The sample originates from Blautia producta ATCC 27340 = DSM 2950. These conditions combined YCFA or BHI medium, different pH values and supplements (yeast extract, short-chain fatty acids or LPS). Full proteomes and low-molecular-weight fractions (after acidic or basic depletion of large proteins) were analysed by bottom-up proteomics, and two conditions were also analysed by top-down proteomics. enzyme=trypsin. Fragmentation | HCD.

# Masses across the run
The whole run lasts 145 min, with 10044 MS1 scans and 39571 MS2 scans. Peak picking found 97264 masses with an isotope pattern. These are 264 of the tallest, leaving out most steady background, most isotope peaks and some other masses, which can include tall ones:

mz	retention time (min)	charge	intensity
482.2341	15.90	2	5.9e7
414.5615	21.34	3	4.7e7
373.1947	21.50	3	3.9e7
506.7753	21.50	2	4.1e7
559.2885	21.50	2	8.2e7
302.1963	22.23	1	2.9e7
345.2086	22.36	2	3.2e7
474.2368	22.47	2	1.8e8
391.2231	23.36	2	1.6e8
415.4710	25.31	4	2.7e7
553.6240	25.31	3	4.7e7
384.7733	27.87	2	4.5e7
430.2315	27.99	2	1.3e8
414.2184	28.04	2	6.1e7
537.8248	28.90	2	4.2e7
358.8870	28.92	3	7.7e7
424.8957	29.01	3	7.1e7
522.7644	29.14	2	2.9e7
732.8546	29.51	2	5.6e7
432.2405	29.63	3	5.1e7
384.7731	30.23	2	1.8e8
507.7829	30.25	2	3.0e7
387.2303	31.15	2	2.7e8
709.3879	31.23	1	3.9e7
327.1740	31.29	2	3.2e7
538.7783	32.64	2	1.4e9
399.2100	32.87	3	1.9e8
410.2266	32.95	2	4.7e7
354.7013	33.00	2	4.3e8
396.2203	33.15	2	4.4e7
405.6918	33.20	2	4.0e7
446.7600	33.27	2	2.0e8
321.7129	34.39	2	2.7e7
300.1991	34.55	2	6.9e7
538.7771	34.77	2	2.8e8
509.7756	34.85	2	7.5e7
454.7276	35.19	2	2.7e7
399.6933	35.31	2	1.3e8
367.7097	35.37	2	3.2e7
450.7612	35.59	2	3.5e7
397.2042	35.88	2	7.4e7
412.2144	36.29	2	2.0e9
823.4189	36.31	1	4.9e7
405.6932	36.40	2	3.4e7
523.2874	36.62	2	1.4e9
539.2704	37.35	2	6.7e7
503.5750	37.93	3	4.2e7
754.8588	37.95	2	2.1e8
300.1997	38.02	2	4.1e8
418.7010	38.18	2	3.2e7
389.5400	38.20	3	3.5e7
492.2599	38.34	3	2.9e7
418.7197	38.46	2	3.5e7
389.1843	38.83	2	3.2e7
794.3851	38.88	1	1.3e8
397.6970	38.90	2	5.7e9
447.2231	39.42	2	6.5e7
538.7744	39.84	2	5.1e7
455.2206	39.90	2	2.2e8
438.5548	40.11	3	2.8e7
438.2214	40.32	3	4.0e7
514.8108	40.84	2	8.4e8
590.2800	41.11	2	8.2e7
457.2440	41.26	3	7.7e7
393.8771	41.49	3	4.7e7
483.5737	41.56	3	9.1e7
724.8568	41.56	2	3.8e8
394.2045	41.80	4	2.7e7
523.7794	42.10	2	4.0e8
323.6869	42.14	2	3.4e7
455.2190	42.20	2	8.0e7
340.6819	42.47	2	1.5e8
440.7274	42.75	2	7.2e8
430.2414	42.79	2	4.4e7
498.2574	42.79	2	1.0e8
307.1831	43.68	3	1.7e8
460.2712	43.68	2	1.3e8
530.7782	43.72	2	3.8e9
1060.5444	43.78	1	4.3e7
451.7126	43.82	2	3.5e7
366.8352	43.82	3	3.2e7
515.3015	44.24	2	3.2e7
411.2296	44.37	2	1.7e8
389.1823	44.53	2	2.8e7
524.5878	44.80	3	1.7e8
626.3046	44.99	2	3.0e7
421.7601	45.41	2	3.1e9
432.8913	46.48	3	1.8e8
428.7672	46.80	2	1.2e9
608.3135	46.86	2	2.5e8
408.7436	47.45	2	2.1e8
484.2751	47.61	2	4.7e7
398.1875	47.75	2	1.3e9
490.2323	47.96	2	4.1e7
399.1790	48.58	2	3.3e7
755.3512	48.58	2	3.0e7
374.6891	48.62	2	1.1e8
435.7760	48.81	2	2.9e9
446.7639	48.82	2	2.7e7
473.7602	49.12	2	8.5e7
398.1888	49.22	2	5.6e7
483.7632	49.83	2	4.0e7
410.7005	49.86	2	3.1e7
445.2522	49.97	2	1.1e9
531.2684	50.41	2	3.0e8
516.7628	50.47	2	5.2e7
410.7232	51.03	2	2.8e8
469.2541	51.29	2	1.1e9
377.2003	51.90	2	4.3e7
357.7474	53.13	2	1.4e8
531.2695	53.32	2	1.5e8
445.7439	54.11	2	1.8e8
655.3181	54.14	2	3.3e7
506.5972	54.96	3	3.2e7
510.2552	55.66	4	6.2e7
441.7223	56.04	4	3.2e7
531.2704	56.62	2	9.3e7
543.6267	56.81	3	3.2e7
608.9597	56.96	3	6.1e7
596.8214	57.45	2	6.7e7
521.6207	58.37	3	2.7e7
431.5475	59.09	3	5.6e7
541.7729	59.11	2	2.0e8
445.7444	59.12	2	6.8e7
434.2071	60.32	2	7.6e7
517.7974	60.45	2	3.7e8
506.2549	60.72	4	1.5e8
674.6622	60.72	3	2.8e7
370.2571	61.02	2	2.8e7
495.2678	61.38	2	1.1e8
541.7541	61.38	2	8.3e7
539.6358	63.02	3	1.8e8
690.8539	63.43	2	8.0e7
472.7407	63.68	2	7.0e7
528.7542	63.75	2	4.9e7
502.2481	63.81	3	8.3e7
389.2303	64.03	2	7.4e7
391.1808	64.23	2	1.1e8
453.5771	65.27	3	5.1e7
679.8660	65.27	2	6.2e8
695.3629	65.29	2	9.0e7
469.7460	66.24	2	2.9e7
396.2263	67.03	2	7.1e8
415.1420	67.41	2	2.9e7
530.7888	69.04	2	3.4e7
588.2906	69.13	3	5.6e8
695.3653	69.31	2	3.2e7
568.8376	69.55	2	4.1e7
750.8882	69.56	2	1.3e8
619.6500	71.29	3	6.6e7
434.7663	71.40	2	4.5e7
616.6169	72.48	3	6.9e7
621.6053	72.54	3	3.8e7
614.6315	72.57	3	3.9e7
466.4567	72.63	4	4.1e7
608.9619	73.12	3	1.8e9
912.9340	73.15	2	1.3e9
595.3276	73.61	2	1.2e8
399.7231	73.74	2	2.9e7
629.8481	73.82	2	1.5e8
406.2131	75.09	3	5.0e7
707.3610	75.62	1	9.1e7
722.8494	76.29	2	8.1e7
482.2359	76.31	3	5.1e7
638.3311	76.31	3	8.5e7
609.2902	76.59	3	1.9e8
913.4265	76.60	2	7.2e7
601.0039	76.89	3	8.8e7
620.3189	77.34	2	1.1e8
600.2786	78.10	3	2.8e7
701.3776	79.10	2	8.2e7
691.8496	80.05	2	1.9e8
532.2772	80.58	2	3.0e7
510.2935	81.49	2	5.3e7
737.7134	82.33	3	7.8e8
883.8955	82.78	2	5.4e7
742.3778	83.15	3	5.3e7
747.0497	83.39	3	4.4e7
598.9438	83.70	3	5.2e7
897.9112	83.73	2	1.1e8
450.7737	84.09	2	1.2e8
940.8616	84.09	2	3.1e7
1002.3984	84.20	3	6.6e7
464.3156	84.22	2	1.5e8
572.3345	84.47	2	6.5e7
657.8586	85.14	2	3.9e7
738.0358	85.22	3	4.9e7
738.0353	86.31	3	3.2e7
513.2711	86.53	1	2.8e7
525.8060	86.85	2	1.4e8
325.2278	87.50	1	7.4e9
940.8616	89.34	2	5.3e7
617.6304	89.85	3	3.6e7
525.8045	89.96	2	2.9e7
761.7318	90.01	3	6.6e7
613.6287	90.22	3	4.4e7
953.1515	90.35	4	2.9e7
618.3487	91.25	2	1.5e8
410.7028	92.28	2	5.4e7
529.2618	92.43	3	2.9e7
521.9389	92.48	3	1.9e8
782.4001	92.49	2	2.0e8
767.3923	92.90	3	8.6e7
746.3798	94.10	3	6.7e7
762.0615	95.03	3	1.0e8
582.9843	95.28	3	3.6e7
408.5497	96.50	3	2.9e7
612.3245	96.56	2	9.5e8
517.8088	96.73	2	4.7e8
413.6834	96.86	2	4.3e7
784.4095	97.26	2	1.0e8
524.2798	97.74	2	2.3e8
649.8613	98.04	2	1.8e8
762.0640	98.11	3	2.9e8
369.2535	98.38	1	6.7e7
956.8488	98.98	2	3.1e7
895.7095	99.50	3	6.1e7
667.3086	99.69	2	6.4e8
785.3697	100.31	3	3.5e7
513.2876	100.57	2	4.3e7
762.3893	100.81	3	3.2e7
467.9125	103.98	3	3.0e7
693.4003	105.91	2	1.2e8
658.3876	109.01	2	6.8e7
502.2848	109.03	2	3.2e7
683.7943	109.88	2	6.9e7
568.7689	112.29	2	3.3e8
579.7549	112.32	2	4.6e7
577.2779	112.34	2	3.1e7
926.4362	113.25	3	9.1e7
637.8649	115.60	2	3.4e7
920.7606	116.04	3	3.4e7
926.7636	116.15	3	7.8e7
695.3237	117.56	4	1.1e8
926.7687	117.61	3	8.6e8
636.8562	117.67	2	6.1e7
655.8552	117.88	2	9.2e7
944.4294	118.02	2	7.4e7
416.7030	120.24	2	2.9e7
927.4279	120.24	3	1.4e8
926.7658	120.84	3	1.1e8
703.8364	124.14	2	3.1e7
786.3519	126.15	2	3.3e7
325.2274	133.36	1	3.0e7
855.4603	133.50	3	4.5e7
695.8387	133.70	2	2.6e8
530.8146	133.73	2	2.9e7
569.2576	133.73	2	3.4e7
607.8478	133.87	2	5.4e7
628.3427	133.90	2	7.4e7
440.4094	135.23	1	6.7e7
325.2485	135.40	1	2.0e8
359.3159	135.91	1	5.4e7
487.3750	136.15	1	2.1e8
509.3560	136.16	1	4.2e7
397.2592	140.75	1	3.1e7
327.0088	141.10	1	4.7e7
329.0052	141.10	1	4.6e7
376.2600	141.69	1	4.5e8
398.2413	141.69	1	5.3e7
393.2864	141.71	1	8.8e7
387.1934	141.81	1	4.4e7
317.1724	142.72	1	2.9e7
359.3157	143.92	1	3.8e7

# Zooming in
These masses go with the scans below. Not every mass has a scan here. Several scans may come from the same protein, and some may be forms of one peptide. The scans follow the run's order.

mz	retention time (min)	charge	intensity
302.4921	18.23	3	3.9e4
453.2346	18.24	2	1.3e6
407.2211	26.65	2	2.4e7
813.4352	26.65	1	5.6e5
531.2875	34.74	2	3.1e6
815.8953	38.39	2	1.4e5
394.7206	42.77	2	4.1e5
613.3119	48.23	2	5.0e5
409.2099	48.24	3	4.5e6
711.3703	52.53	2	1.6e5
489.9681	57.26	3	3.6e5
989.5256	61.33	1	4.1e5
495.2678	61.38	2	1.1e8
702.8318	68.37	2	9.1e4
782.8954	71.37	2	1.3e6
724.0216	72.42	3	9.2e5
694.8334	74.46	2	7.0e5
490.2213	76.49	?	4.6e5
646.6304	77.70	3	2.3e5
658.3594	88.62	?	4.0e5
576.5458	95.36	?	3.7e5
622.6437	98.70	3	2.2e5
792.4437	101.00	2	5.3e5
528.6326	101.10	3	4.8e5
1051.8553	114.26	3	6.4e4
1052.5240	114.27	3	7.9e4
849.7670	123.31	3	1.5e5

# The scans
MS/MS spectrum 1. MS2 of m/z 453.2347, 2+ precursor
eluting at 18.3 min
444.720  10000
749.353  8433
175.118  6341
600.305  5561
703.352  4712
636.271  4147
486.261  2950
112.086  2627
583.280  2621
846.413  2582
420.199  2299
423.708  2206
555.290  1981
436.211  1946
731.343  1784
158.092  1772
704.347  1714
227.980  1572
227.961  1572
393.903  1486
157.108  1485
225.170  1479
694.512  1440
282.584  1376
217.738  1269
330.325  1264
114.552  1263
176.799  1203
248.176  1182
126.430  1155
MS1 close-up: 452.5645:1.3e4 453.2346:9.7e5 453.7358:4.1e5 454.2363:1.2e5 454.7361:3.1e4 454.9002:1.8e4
Best match: RISENMR
Confidence: 0.99
Competing matches: none found
Fragment ions:
* 175.118 = y1 +R
* 420.199 = y3 +NM
* 636.271 = y5 +SE
* 749.353 = y6 +I
* 486.261 = b4
* 600.305 = b5 +N
* 731.343 = b6 +M
* 157.108 = y1-H2O
* 158.092 = y1-NH3
* 583.280 = b5-NH3
* 703.352 = a6
* 444.720 = p-NH3^2
* 112.086 = imm R-NH3

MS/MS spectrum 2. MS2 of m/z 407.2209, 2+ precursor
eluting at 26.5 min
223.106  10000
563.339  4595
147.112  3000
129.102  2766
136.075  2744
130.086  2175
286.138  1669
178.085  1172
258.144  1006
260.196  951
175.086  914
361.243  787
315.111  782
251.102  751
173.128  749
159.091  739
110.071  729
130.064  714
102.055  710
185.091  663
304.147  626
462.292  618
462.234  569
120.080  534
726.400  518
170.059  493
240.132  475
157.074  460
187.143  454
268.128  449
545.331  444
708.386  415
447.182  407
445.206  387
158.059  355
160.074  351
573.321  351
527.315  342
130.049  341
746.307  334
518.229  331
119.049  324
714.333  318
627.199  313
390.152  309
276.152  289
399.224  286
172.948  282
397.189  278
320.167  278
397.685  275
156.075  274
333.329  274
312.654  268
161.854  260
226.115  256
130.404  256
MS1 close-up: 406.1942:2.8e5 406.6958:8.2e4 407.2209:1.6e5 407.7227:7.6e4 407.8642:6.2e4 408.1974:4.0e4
Best match: SYTTTIK
Confidence: 0.99
Competing matches: none found
Fragment ions:
* 147.112 = y1 +K
* 260.196 = y2 +I
* 361.243 = y3 +T
* 462.292 = y4 +T
* 563.339 = y5 +T
* 726.400 = y6 +Y
* 251.102 = b2 +SY
* 129.102 = y1-H2O
* 130.086 = y1-NH3
* 545.331 = y5-H2O
* 708.386 = y6-H2O
* 223.106 = a2
* 286.138 = TTT-H2O internal
* 304.147 = TTT internal
* 136.075 = imm Y

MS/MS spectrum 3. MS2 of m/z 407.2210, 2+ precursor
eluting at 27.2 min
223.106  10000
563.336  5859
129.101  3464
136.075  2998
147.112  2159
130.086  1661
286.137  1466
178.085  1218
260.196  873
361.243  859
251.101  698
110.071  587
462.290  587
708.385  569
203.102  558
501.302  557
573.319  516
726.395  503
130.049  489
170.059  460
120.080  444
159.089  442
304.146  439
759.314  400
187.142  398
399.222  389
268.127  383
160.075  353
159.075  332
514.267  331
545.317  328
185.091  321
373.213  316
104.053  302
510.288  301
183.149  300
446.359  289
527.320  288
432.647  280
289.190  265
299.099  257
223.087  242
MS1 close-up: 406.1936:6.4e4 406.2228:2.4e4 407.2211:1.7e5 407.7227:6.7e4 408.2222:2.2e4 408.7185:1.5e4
Same precursor as scan 2. Shared peaks include scan 2's b2, y1, y2, y3, y4, y5 and y6.
Best match: SYTTTIK
Confidence: 0.99
Competing matches: none found
Fragment ions:
* 147.112 = y1 +K
* 260.196 = y2 +I
* 361.243 = y3 +T
* 462.290 = y4 +T
* 563.336 = y5 +T
* 726.395 = y6 +Y
* 251.101 = b2 +SY
* 129.101 = y1-H2O
* 130.086 = y1-NH3
* 708.385 = y6-H2O
* 223.106 = a2
* 185.091 = TT-H2O internal
* 203.102 = TT internal
* 286.137 = TTT-H2O internal
* 304.146 = TTT internal
* 136.075 = imm Y

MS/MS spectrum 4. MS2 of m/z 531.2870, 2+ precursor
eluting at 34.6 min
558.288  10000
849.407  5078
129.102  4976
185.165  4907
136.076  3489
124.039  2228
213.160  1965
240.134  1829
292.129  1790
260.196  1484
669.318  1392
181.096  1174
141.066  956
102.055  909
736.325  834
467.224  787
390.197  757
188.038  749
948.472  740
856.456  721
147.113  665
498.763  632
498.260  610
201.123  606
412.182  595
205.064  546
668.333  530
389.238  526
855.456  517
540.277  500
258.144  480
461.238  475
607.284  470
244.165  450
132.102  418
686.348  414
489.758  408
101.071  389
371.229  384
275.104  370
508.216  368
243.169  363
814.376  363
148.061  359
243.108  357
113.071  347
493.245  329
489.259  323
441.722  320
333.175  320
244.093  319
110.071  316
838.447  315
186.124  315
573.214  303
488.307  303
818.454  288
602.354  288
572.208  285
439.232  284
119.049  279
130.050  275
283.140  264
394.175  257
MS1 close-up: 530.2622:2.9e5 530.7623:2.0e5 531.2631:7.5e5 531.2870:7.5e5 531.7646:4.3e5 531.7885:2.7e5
Best match: LVYQPAGGEK
Confidence: 0.99
Competing matches: none found
Fragment ions:
* 147.113 = y1 +K
* 333.175 = y3 +GE
* 390.197 = y4 +G
* 461.238 = y5 +A
* 558.288 = y6 +P
* 686.348 = y7 +Q
* 849.407 = y8 +Y
* 948.472 = y9 +V
* 213.160 = b2 +LV
* 129.102 = y1-H2O
* 258.144 = y2-H2O
* 540.277 = y6-H2O
* 668.333 = y7-H2O
* 669.318 = y7-NH3
* 185.165 = a2
* 244.093 = GGE internal
* 283.140 = PAGG internal
* 292.129 = YQ internal
* 412.182 = PAGGE internal
* 101.071 = imm Q
* 102.055 = imm E
* 136.076 = imm Y

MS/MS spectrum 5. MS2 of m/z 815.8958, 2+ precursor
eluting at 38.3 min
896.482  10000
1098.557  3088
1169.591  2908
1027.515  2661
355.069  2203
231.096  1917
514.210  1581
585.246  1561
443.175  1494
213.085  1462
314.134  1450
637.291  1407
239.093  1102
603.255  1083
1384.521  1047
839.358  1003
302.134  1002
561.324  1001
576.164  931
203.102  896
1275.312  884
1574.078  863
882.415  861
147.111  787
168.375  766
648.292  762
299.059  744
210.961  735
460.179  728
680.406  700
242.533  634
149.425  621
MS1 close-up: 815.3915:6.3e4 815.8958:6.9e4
Best match: ETTEAAMPTHTEAIK at M+1
Confidence: 0.99
Competing matches: none found
Fragment ions:
* 147.111 = y1 +K
* 561.324 = y5
* 896.482 = y8 +PTH
* 1027.515 = y9 +M
* 1098.557 = y10 +A
* 1169.591 = y11 +A
* 231.096 = b2 +ET
* 603.255 = b6
* 213.085 = b2-H2O
* 314.134 = b3-H2O
* 443.175 = b4-H2O
* 514.210 = b5-H2O
* 585.246 = b6-H2O
* 203.102 = a2
* 302.134 = TEA internal
* 637.291 = PTHTEA internal

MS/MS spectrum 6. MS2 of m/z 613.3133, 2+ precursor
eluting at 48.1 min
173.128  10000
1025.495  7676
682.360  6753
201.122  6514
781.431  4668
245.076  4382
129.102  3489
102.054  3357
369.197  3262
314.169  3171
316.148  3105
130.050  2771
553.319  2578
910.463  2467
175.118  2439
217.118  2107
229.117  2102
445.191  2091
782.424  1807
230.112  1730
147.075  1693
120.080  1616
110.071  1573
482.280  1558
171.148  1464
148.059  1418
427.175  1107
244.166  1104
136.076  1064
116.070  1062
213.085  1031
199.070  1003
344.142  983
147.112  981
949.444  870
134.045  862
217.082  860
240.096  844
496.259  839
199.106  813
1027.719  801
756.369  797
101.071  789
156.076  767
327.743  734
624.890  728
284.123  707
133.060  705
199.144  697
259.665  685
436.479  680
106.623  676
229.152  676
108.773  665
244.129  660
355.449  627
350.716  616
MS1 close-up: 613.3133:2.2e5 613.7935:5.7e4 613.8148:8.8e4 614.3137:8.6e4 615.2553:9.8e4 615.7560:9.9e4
Best match: SLDEVEAIGHR
Confidence: 0.99
Competing matches: none found
Fragment ions:
* 175.118 = y1 +R
* 369.197 = y3 +GH
* 482.280 = y4 +I
* 553.319 = y5 +A
* 682.360 = y6 +E
* 781.431 = y7 +V
* 910.463 = y8 +E
* 1025.495 = y9 +D
* 201.122 = b2 +SL
* 316.148 = b3 +D
* 445.191 = b4 +E
* 173.128 = a2
* 217.082 = DE-CO internal
* 229.117 = LD internal
* 245.076 = DE internal
* 314.169 = EAI internal
* 344.142 = DEV internal
* 102.054 = imm E
* 110.071 = imm H

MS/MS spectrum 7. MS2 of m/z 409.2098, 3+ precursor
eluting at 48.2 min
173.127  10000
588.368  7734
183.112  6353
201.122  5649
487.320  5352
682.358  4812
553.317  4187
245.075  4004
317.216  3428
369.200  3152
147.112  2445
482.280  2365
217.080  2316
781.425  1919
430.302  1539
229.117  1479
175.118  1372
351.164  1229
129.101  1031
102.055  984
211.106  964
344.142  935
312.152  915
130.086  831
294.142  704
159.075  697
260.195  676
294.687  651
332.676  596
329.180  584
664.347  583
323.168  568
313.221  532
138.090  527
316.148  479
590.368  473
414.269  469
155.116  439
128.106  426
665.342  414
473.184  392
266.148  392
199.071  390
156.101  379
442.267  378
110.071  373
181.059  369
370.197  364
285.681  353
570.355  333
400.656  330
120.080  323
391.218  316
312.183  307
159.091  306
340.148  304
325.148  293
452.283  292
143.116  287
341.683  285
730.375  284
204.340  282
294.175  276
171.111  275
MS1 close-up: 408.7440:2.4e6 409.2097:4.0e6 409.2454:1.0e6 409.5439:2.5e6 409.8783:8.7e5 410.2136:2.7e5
Same neutral mass as scan 6, in a different charge state and at about the same time. The peaks in common include that scan's b2, b3, y1, y3, y4, y5, y6 and y7.
Best match: SLDEVEAIGHR
Confidence: 0.99
Competing matches: none found
Fragment ions:
* 175.118 = y1 +R
* 369.200 = y3 +GH
* 482.280 = y4 +I
* 553.317 = y5 +A
* 682.358 = y6 +E
* 341.683 = y6^2
* 781.425 = y7 +V
* 391.218 = y7^2
* 201.122 = b2 +SL
* 316.148 = b3 +D
* 664.347 = y6-H2O
* 332.676 = y6-H2O^2
* 183.112 = b2-H2O
* 173.127 = a2
* 143.116 = IG-CO internal
* 171.111 = IG internal
* 217.080 = DE-CO internal
* 229.117 = LD internal
* 245.075 = DE internal
* 344.142 = DEV internal
* 473.184 = DEVE internal
* 102.055 = imm E
* 110.071 = imm H

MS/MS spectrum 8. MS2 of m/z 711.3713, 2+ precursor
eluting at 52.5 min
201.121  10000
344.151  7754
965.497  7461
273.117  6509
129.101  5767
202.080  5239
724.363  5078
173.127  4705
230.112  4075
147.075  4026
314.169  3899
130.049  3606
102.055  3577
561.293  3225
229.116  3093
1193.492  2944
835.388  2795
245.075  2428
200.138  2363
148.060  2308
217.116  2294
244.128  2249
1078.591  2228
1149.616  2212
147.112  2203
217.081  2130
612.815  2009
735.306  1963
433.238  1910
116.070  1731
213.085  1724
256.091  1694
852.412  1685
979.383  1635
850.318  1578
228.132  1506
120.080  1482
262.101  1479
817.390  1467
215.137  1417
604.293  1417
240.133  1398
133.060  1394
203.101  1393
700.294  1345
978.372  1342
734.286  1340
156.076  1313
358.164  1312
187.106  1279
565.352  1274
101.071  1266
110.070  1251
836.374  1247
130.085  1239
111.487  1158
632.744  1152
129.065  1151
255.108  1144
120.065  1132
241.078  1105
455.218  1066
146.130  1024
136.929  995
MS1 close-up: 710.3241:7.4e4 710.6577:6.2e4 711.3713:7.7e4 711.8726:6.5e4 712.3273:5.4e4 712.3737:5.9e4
Best match: NSAAILQYGAGTQK
Confidence: 0.99
Competing matches: none found
Fragment ions:
* 147.112 = y1 +K
* 433.238 = y4 +GTQ
* 561.293 = y6 +GA
* 724.363 = y7 +Y
* 852.412 = y8 +Q
* 965.497 = y9 +L
* 1078.591 = y10 +I
* 1149.616 = y11 +A
* 202.080 = b2 +NS
* 273.117 = b3 +A
* 344.151 = b4 +A
* 129.101 = y1-H2O
* 130.085 = y1-NH3
* 835.388 = y8-NH3
* 255.108 = b3-H2O
* 256.091 = b3-NH3
* 230.112 = SAA internal
* 101.071 = imm Q

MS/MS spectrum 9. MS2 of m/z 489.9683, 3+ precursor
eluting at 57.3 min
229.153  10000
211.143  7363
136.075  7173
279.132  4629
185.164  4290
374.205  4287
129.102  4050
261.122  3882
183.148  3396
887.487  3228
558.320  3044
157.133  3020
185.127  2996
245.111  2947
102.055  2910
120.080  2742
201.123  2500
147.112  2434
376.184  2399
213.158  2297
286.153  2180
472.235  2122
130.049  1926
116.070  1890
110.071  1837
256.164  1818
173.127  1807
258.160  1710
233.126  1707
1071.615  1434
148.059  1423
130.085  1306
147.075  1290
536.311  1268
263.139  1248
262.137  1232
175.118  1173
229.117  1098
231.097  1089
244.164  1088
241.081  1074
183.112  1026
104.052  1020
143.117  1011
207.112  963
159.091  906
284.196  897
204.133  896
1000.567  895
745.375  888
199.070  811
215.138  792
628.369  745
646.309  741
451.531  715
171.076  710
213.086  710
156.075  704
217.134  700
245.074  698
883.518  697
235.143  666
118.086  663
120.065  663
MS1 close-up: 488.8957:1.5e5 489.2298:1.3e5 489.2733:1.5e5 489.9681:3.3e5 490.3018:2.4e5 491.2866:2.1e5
Best match: VLAIAISNKPGSLGK
Confidence: 0.99
Competing matches: none found
Fragment ions:
* 147.112 = y1 +K
* 204.133 = y2 +G
* 558.320 = y6
* 887.487 = y9 +SNK
* 1000.567 = y10 +I
* 1071.615 = y11 +A
* 536.311 = y11^2
* 628.369 = y13^2 +AI
* 213.158 = b2 +VL
* 284.196 = b3 +A
* 129.102 = y1-H2O
* 130.085 = y1-NH3
* 185.164 = a2

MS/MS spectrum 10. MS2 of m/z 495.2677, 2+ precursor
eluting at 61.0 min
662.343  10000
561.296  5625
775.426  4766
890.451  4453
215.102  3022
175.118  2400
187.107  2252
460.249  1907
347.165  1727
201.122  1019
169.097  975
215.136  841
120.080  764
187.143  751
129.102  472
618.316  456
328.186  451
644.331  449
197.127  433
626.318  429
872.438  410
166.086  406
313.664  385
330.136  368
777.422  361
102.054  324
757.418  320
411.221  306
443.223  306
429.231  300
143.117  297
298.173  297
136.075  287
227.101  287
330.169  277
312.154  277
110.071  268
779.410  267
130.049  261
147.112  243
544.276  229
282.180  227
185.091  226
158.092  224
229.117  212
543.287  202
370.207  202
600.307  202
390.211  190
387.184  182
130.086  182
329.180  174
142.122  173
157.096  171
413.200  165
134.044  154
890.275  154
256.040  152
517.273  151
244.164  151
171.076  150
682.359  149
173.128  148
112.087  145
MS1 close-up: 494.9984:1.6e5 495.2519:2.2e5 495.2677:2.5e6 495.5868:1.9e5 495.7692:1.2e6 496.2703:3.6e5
Best match: VDITTLGDR
Confidence: 0.99
Competing matches: none found
Fragment ions:
* 175.118 = y1 +R
* 347.165 = y3 +GD
* 460.249 = y4 +L
* 561.296 = y5 +T
* 662.343 = y6 +T
* 775.426 = y7 +I
* 890.451 = y8 +D
* 215.102 = b2 +VD
* 328.186 = b3 +I
* 429.231 = b4 +T
* 158.092 = y1-NH3
* 330.136 = y3-NH3
* 443.223 = y4-NH3
* 543.287 = y5-H2O
* 644.331 = y6-H2O
* 757.418 = y7-H2O
* 872.438 = y8-H2O
* 411.221 = b4-H2O
* 187.107 = a2
* 187.143 = IT-CO internal
* 197.127 = IT-H2O internal
* 201.122 = DI-CO internal
* 215.136 = IT internal
* 229.117 = DI internal
* 387.184 = TLGD internal
* 112.087 = imm R-NH3

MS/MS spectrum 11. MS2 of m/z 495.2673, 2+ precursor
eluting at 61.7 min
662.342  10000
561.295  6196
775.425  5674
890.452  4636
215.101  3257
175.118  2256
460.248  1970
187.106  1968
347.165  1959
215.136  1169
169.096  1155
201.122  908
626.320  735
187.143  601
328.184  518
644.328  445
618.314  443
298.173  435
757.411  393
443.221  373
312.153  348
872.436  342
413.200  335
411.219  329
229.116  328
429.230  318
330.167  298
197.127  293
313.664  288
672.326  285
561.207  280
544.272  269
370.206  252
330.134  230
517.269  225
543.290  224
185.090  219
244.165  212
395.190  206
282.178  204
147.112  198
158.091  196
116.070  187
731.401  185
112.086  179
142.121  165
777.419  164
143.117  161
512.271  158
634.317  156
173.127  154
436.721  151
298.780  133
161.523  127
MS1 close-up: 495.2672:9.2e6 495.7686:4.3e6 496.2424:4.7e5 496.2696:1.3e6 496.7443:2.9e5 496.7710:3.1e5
The same precursor as scan 10. Recurring here: scan 10's b4, y1, y3, y4, y5, y6, y7 and y8.
Best match: VDITTLGDR
Confidence: 0.99
Competing matches: none found
Fragment ions:
* 175.118 = y1 +R
* 347.165 = y3 +GD
* 460.248 = y4 +L
* 561.295 = y5 +T
* 662.342 = y6 +T
* 775.425 = y7 +I
* 890.452 = y8 +D
* 215.101 = b2 +VD
* 328.184 = b3 +I
* 429.230 = b4 +T
* 158.091 = y1-NH3
* 443.221 = y4-NH3
* 543.290 = y5-H2O
* 544.272 = y5-NH3
* 644.328 = y6-H2O
* 757.411 = y7-H2O
* 872.436 = y8-H2O
* 436.721 = y8-H2O^2
* 411.219 = b4-H2O
* 512.271 = b5-H2O
* 187.106 = a2
* 187.143 = IT-CO internal
* 197.127 = IT-H2O internal
* 201.122 = DI-CO internal
* 215.136 = IT internal
* 229.116 = DI internal
* 112.086 = imm R-NH3

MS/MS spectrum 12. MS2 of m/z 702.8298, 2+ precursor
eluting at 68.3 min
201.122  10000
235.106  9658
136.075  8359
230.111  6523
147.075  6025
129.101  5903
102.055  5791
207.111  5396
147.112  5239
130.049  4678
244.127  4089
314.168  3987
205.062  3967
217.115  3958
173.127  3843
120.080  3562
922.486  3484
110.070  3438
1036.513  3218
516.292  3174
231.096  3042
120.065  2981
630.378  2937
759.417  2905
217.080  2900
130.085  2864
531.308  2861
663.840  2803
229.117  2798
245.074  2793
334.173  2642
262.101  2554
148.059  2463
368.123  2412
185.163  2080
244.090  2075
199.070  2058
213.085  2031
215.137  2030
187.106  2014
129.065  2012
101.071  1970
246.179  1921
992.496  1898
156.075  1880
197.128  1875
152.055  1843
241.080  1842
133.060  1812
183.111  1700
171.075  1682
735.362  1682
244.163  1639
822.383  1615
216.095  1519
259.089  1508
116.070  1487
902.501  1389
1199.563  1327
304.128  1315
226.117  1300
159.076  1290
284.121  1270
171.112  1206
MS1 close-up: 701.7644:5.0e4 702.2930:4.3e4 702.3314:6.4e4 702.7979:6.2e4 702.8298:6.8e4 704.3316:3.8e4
Best match: M(ox)GYNYEVGDIVK at M+1
Confidence: 0.99
Competing matches: none found
Fragment ions:
* 147.112 = y1 +K
* 246.179 = y2 +V
* 531.308 = y5 +GDI
* 630.378 = y6 +V
* 759.417 = y7 +E
* 922.486 = y8 +Y
* 1036.513 = y9 +N
* 205.062 = b2 +M(ox)G
* 368.123 = b3 +Y
* 129.101 = y1-H2O
* 130.085 = y1-NH3
* 304.128 = b3-CH4SO
* 102.055 = imm E
* 136.075 = imm Y

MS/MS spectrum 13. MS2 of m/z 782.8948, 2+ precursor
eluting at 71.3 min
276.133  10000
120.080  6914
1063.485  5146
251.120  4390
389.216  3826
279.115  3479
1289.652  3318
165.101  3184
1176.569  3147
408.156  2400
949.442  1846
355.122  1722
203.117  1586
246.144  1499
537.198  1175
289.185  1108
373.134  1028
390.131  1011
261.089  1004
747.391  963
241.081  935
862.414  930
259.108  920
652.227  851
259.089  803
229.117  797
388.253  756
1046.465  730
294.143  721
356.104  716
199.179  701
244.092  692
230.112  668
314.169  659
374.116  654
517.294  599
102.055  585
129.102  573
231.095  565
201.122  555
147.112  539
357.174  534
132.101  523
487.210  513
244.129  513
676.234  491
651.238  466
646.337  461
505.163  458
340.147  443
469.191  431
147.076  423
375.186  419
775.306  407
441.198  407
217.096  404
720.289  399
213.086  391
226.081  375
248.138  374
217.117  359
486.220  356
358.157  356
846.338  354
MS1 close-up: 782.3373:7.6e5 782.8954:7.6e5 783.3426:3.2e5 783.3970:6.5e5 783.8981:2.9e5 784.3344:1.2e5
Best match: FQLINSDTEEVAAK
Confidence: 0.99
Competing matches: none found
Fragment ions:
* 147.112 = y1 +K
* 289.185 = y3 +AA
* 388.253 = y4 +V
* 517.294 = y5 +E
* 646.337 = y6 +E
* 747.391 = y7 +T
* 862.414 = y8 +D
* 949.442 = y9 +S
* 1063.485 = y10 +N
* 1176.569 = y11 +I
* 1289.652 = y12 +L
* 276.133 = b2 +FQ
* 389.216 = b3 +L
* 129.102 = y1-H2O
* 201.122 = y2-NH3
* 1046.465 = y10-NH3
* 259.108 = b2-NH3
* 248.138 = a2
* 213.086 = TE-H2O internal
* 229.117 = EV internal
* 231.095 = TE internal
* 241.081 = EE-H2O internal
* 259.089 = EE internal
* 340.147 = EEV-H2O internal
* 358.157 = EEV internal
* 102.055 = imm E
* 120.080 = imm F

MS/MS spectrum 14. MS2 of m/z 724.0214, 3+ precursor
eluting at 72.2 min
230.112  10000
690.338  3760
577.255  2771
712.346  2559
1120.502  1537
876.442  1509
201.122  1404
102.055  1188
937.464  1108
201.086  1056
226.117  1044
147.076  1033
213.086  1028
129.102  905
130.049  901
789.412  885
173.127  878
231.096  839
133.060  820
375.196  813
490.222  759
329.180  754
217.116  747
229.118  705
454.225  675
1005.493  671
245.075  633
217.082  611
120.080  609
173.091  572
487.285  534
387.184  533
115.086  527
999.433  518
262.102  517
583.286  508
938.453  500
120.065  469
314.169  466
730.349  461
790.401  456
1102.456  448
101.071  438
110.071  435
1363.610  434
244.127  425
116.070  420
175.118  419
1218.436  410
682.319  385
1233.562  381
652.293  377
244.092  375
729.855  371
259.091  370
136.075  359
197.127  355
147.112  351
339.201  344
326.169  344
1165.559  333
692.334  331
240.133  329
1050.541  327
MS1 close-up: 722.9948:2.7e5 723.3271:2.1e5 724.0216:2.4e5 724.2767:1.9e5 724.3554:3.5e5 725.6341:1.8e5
Best match: KEEPVEPQLDESVLSDAER
Confidence: 0.99
Competing matches: none found
Fragment ions:
* 175.118 = y1 +R
* 375.196 = y3 +AE
* 490.222 = y4 +D
* 577.255 = y5 +S
* 690.338 = y6 +L
* 789.412 = y7 +V
* 876.442 = y8 +S
* 1120.502 = y10 +DE
* 729.855 = y13^2 +PQL
* 387.184 = b3 +KEE
* 712.346 = b6 +PVE
* 937.464 = b8 +PQ
* 1050.541 = b9 +L
* 1165.559 = b10 +D
* 583.286 = b10^2
* 240.133 = b2-H2O
* 682.319 = b12-H2O^2
* 326.169 = EPV internal
* 339.201 = PQL internal
* 454.225 = VEPQ internal
* 101.071 = imm Q
* 102.055 = imm E

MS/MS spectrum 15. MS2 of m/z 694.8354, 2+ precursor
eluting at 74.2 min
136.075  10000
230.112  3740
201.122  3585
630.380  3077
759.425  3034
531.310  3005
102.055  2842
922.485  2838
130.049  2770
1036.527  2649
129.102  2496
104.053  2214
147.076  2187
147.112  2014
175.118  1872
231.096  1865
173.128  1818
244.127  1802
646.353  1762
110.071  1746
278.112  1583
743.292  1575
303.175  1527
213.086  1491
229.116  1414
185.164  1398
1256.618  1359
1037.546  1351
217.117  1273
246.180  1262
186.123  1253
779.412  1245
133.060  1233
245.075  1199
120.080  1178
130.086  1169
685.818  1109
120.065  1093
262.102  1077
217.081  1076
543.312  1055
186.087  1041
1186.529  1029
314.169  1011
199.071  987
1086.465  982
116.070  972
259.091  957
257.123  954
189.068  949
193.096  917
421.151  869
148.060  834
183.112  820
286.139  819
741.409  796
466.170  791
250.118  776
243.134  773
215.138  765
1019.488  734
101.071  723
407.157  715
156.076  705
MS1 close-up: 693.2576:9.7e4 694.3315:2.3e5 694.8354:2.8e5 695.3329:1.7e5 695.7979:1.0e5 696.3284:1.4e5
Best match: MGYNYEVGDIVK at M+1
Confidence: 0.99
Competing matches: none found
Fragment ions:
* 147.112 = y1 +K
* 246.180 = y2 +V
* 531.310 = y5 +GDI
* 630.380 = y6 +V
* 759.425 = y7 +E
* 922.485 = y8 +Y
* 1036.527 = y9 +N
* 1256.618 = y11 +GY
* 189.068 = b2 +MG
* 466.170 = b4 +YN
* 129.102 = y1-H2O
* 130.086 = y1-NH3
* 741.409 = y7-H2O
* 1019.488 = y9-NH3
* 685.818 = p-NH3^2
* 286.139 = EVG internal
* 407.157 = NYE internal
* 102.055 = imm E
* 104.053 = imm M
* 136.075 = imm Y

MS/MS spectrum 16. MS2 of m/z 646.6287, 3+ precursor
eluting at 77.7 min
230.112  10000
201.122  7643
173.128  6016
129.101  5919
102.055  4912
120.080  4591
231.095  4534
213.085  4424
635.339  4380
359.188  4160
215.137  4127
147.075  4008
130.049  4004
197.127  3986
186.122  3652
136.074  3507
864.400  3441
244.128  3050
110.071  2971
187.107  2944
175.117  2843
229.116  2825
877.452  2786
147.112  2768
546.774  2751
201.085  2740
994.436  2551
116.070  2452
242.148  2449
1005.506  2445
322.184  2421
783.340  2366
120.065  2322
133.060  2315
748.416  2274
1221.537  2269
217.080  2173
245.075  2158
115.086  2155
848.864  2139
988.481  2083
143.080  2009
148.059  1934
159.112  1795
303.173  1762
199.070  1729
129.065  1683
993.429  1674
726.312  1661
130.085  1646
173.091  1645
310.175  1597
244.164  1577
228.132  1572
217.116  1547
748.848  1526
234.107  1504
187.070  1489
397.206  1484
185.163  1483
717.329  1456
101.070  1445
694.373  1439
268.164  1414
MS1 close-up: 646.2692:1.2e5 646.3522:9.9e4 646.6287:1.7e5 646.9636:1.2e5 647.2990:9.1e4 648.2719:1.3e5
Best match: AAVMNTEDLEFEHEFR
Confidence: 0.99
Competing matches: none found
Fragment ions:
* 175.117 = y1 +R
* 322.184 = y2 +F
* 864.400 = y6
* 993.429 = y7 +E
* 726.312 = y11^2
* 783.340 = y12^2 +N
* 848.864 = y13^2 +M
* 143.080 = b2 +AA
* 242.148 = b3 +V
* 1221.537 = b11
* 115.086 = a2
* 102.055 = imm E
* 110.071 = imm H
* 120.080 = imm F

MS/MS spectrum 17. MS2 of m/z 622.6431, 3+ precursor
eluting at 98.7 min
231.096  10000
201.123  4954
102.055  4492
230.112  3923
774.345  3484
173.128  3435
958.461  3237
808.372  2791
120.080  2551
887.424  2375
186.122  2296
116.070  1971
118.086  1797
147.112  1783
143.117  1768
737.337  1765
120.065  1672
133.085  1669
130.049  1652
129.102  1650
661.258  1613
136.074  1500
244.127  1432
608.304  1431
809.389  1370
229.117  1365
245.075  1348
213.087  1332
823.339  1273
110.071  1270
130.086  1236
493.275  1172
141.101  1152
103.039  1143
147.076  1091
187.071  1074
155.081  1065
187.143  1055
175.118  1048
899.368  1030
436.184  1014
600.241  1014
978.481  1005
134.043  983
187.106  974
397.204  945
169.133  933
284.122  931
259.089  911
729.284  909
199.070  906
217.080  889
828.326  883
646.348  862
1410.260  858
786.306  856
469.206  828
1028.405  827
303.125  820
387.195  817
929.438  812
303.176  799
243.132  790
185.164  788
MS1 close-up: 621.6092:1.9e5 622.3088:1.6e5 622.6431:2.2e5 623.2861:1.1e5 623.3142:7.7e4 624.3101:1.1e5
Best match: MREEDLIAVAEDAGFAK at M+1
Confidence: 0.99
Competing matches: none found
Fragment ions:
* 147.112 = y1 +K
* 493.275 = y5
* 608.304 = y6 +D
* 737.337 = y7 +E
* 808.372 = y8 +A
* 978.481 = y10 +AV
* 661.258 = b5
* 774.345 = b6 +L
* 887.424 = b7 +I
* 958.461 = b8 +A
* 129.102 = y1-H2O
* 130.086 = y1-NH3
* 201.123 = y2-NH3
* 102.055 = imm E
* 120.080 = imm F

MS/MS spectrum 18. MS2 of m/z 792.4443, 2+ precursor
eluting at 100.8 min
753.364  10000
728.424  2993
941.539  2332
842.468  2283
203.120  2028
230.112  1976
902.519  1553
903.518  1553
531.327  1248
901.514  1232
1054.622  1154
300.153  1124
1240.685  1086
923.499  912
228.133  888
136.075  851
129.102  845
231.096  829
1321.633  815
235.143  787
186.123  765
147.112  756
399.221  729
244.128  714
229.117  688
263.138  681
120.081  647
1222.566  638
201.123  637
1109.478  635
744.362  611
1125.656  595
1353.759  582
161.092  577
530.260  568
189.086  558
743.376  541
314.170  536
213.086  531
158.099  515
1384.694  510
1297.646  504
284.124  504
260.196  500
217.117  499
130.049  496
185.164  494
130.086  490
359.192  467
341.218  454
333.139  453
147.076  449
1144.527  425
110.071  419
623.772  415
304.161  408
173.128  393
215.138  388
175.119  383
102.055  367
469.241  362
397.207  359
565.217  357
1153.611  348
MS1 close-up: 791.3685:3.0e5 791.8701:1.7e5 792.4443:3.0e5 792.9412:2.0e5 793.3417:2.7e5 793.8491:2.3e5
Best match: MVLDALVNPNTGVLK
Confidence: 0.99
Competing matches: none found
Fragment ions:
* 147.112 = y1 +K
* 260.196 = y2 +L
* 728.424 = y7
* 842.468 = y8 +N
* 941.539 = y9 +V
* 1054.622 = y10 +L
* 1125.656 = y11 +A
* 1240.685 = y12 +D
* 1353.759 = y13 +L
* 530.260 = b5
* 129.102 = y1-H2O
* 130.086 = y1-NH3
* 203.120 = a2
* 300.153 = LDA internal
* 399.221 = VLDA internal
* 469.241 = PNTGV internal

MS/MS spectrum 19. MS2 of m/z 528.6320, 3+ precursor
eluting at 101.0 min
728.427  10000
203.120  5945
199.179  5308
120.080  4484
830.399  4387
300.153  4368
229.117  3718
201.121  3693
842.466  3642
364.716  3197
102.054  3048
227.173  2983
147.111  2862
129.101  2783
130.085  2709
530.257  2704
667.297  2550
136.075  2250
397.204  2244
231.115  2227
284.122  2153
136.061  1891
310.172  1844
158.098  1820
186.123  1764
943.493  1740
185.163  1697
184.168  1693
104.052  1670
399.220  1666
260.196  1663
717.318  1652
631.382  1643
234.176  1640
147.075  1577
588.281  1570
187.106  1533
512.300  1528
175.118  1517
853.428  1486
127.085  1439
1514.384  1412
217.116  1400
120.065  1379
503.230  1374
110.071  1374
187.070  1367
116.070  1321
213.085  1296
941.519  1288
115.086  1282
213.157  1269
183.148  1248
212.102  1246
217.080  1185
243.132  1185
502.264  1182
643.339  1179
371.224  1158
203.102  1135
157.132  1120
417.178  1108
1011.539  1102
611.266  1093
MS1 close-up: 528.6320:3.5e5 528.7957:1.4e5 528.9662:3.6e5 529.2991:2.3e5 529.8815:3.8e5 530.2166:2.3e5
The same neutral mass as scan 18, in a different charge state and at about the same time. The peaks in common include scan 18's b5, y1, y2, y7, y8 and y9.
Best match: MVLDALVNPNTGVLK
Confidence: 0.99
Competing matches: none found
Fragment ions:
* 147.111 = y1 +K
* 260.196 = y2 +L
* 631.382 = y6
* 728.427 = y7 +P
* 364.716 = y7^2
* 842.466 = y8 +N
* 941.519 = y9 +V
* 231.115 = b2 +MV
* 530.257 = b5 +LDA
* 643.339 = b6 +L
* 129.101 = y1-H2O
* 130.085 = y1-NH3
* 203.120 = a2
* 502.264 = a5
* 300.153 = LDA internal
* 371.224 = TGVL internal
* 399.220 = VLDA internal
* 104.052 = imm M

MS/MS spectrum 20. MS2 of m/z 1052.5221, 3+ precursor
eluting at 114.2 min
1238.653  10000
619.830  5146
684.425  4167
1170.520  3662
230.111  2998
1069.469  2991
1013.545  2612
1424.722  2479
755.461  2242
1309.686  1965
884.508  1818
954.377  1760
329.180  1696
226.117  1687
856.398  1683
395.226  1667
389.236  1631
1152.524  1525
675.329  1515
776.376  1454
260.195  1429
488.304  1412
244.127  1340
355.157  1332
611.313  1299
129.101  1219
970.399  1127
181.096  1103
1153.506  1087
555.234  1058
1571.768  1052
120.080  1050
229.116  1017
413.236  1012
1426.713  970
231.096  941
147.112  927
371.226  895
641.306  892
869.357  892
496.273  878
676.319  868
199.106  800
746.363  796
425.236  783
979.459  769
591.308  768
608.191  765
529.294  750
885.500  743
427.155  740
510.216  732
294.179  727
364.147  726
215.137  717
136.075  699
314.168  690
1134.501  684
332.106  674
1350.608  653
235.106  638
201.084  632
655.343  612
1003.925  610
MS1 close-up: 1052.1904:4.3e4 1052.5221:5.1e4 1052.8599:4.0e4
Best match: SDEFKDFTVTPTLTFDAPQEEAPVVEIK at M+2
Confidence: 0.99
Competing matches: none found
Fragment ions:
* 147.112 = y1 +K
* 260.195 = y2 +I
* 389.236 = y3 +E
* 488.304 = y4 +V
* 684.425 = y6 +PV
* 755.461 = y7 +A
* 884.508 = y8 +E
* 1013.545 = y9 +E
* 1238.653 = y11 +PQ
* 619.830 = y11^2
* 1309.686 = y12 +A
* 655.343 = y12^2
* 1424.722 = y13 +D
* 1571.768 = y14 +F
* 332.106 = b3 +SDE
* 869.357 = b7
* 970.399 = b8 +T
* 1069.469 = b9 +V
* 1170.520 = b10 +T
* 129.101 = y1-H2O
* 371.226 = y3-H2O
* 611.313 = y11-NH3^2
* 1152.524 = b10-H2O
* 1153.506 = b10-NH3
* 1350.608 = b12-H2O
* 856.398 = b15-H2O^2
* 181.096 = TP-H2O internal
* 199.106 = TP internal
* 201.084 = EA internal
* 215.137 = TL internal
* 226.117 = PQ internal
* 229.116 = VE internal
* 244.127 = KD internal
* 355.157 = PQE internal
* 364.147 = DFT internal
* 413.236 = TPTL internal
* 425.236 = PVVE internal
* 555.234 = PQEEA internal
* 675.329 = PTLTFD internal
* 120.080 = imm F

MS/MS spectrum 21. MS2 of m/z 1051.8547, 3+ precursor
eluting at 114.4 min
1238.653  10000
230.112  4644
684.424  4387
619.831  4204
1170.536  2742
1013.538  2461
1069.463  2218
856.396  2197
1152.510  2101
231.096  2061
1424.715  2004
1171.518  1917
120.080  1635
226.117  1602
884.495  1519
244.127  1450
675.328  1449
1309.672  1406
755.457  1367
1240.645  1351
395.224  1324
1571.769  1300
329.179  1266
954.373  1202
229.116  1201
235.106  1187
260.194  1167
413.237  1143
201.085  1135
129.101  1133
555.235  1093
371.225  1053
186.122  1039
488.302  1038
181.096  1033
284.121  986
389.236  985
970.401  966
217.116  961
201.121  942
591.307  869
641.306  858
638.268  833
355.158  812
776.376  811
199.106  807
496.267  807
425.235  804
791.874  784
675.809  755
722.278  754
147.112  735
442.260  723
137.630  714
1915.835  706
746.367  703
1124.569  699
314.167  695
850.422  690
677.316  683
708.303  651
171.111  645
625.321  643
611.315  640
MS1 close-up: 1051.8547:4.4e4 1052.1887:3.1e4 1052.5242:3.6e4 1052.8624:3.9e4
Best match: SDEFKDFTVTPTLTFDAPQEEAPVVEIK
Confidence: 0.99
Competing matches: none found
Fragment ions:
* 147.112 = y1 +K
* 260.194 = y2 +I
* 389.236 = y3 +E
* 488.302 = y4 +V
* 684.424 = y6 +PV
* 755.457 = y7 +A
* 884.495 = y8 +E
* 1013.538 = y9 +E
* 1238.653 = y11 +PQ
* 619.831 = y11^2
* 1309.672 = y12 +A
* 1424.715 = y13 +D
* 1571.769 = y14 +F
* 722.278 = b6
* 970.401 = b8 +FT
* 1069.463 = b9 +V
* 1170.536 = b10 +T
* 791.874 = b14^2
* 129.101 = y1-H2O
* 371.225 = y3-H2O
* 1124.569 = y10-NH3
* 611.315 = y11-NH3^2
* 1152.510 = b10-H2O
* 675.809 = b12-H2O^2
* 856.396 = b15-H2O^2
* 171.111 = TP-CO internal
* 181.096 = TP-H2O internal
* 199.106 = TP internal
* 201.085 = EA internal
* 201.121 = TV internal
* 226.117 = PQ internal
* 229.116 = VE internal
* 244.127 = KD internal
* 284.121 = DAP internal
* 355.158 = PQE internal
* 413.237 = TPTL internal
* 425.235 = PVVE internal
* 555.235 = PQEEA internal
* 675.328 = PTLTFD internal
* 120.080 = imm F

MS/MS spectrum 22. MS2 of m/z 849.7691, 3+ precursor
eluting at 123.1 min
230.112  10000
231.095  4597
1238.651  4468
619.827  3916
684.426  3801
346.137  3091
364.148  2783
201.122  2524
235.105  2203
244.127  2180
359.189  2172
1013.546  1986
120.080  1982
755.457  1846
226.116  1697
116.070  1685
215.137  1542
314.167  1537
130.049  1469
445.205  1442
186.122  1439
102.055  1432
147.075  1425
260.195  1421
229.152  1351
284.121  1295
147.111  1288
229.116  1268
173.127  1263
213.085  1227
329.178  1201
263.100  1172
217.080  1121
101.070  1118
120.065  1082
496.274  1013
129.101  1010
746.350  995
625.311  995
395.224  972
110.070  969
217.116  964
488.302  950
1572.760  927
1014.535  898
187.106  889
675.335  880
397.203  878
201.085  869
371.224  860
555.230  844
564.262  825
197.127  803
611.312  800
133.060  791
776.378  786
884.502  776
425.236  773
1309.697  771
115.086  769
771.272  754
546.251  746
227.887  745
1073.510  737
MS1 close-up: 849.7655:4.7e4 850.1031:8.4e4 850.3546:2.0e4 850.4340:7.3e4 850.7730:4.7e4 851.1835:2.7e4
Relative to scan 21, this peptide measures about 606.26 Da lighter. Shared peaks include that scan's y4, y6, y7, y8, y9, y11, y11^2 and y12. Shifted by that mass: scan 21's b8 to 364.148 (b3 here).
Best match: DFTVTPTLTFDAPQEEAPVVEIK
Confidence: 0.99
Competing matches: none found
Fragment ions:
* 147.111 = y1 +K
* 260.195 = y2 +I
* 488.302 = y4 +VE
* 684.426 = y6 +PV
* 755.457 = y7 +A
* 884.502 = y8 +E
* 1013.546 = y9 +E
* 1238.651 = y11 +PQ
* 619.827 = y11^2
* 1309.697 = y12 +A
* 263.100 = b2 +DF
* 364.148 = b3 +T
* 564.262 = b5 +VT
* 129.101 = y1-H2O
* 371.224 = y3-H2O
* 611.312 = y11-NH3^2
* 346.137 = b3-H2O
* 445.205 = b4-H2O
* 546.251 = b5-H2O
* 235.105 = a2
* 284.121 = DAP internal
* 397.203 = EAPV internal
* 425.236 = PVVE internal
* 101.070 = imm Q
* 102.055 = imm E
* 120.080 = imm F

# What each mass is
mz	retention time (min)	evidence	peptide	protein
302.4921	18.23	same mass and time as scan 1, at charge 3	RISENMR	Uncharacterized protein (A0ABX6JEM5)
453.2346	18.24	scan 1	RISENMR	Uncharacterized protein (A0ABX6JEM5)
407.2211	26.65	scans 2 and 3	SYTTTIK	Uncharacterized protein (A0ABX6JEM5)
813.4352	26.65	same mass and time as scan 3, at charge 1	SYTTTIK	Uncharacterized protein (A0ABX6JEM5)
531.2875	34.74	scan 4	LVYQPAGGEK	ackA
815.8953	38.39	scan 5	ETTEAAMPTHTEAIK at M+1	ackA
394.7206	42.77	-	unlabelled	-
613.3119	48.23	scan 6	SLDEVEAIGHR	ackA
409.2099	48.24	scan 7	SLDEVEAIGHR	ackA
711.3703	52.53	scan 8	NSAAILQYGAGTQK	Toxic anion resistance protein (A0ABX6JC48)
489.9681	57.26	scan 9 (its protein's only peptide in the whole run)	VLAIAISNKPGSLGK	ACT domain-containing protein (A0ABX6JHU9) (rests on one peptide)
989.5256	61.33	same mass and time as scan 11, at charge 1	VDITTLGDR	Uncharacterized protein (A0ABX6JEM5)
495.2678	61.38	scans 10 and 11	VDITTLGDR	Uncharacterized protein (A0ABX6JEM5)
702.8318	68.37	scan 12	M(ox)GYNYEVGDIVK at M+1	DUF951 domain-containing protein (A0ABX6JEL1)
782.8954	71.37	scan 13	FQLINSDTEEVAAK	ackA
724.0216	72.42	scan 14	KEEPVEPQLDESVLSDAER	Toxic anion resistance protein (A0ABX6JC48)
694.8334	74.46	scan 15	MGYNYEVGDIVK at M+1	DUF951 domain-containing protein (A0ABX6JEL1)
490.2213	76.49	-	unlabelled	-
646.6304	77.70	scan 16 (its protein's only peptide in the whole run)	AAVMNTEDLEFEHEFR	DUF2284 domain-containing protein (A0ABX6J8R3) (rests on one peptide)
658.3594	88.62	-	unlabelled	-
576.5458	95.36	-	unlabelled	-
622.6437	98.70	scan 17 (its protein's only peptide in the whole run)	MREEDLIAVAEDAGFAK at M+1	DUF2284 domain-containing protein (A0ABX6J8R3) (rests on one peptide)
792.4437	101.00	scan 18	MVLDALVNPNTGVLK	ackA
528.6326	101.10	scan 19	MVLDALVNPNTGVLK	ackA
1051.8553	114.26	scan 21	SDEFKDFTVTPTLTFDAPQEEAPVVEIK	Toxic anion resistance protein (A0ABX6JC48)
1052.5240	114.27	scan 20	SDEFKDFTVTPTLTFDAPQEEAPVVEIK at M+2	Toxic anion resistance protein (A0ABX6JC48)
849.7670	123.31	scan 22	DFTVTPTLTFDAPQEEAPVVEIK	Toxic anion resistance protein (A0ABX6JC48)

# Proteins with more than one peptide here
- Scans 1, 2, 3, 10 and 11: 3 peptides of Uncharacterized protein (GXM18_17850, A0ABX6JEM5). These scans cover residues 26-34, 37-43 and 52-58 of its 61 residues.
- Scans 4, 5, 6, 7, 13, 18 and 19: 5 peptides of Acetate kinase (ackA, A0ABX6J233). These scans cover residues 15-28 and 40-90 of its 400 residues.
- Scans 8, 14, 20, 21 and 22: 4 peptides of Toxic anion resistance protein (GXM18_20860, A0ABX6JC48). These scans cover residues 2-48 and 62-75 of its 380 residues.
- Scans 16 and 17: 2 peptides of DUF2284 domain-containing protein (GXM18_13880, A0ABX6J8R3). These scans cover residues 1-33 of its 183 residues.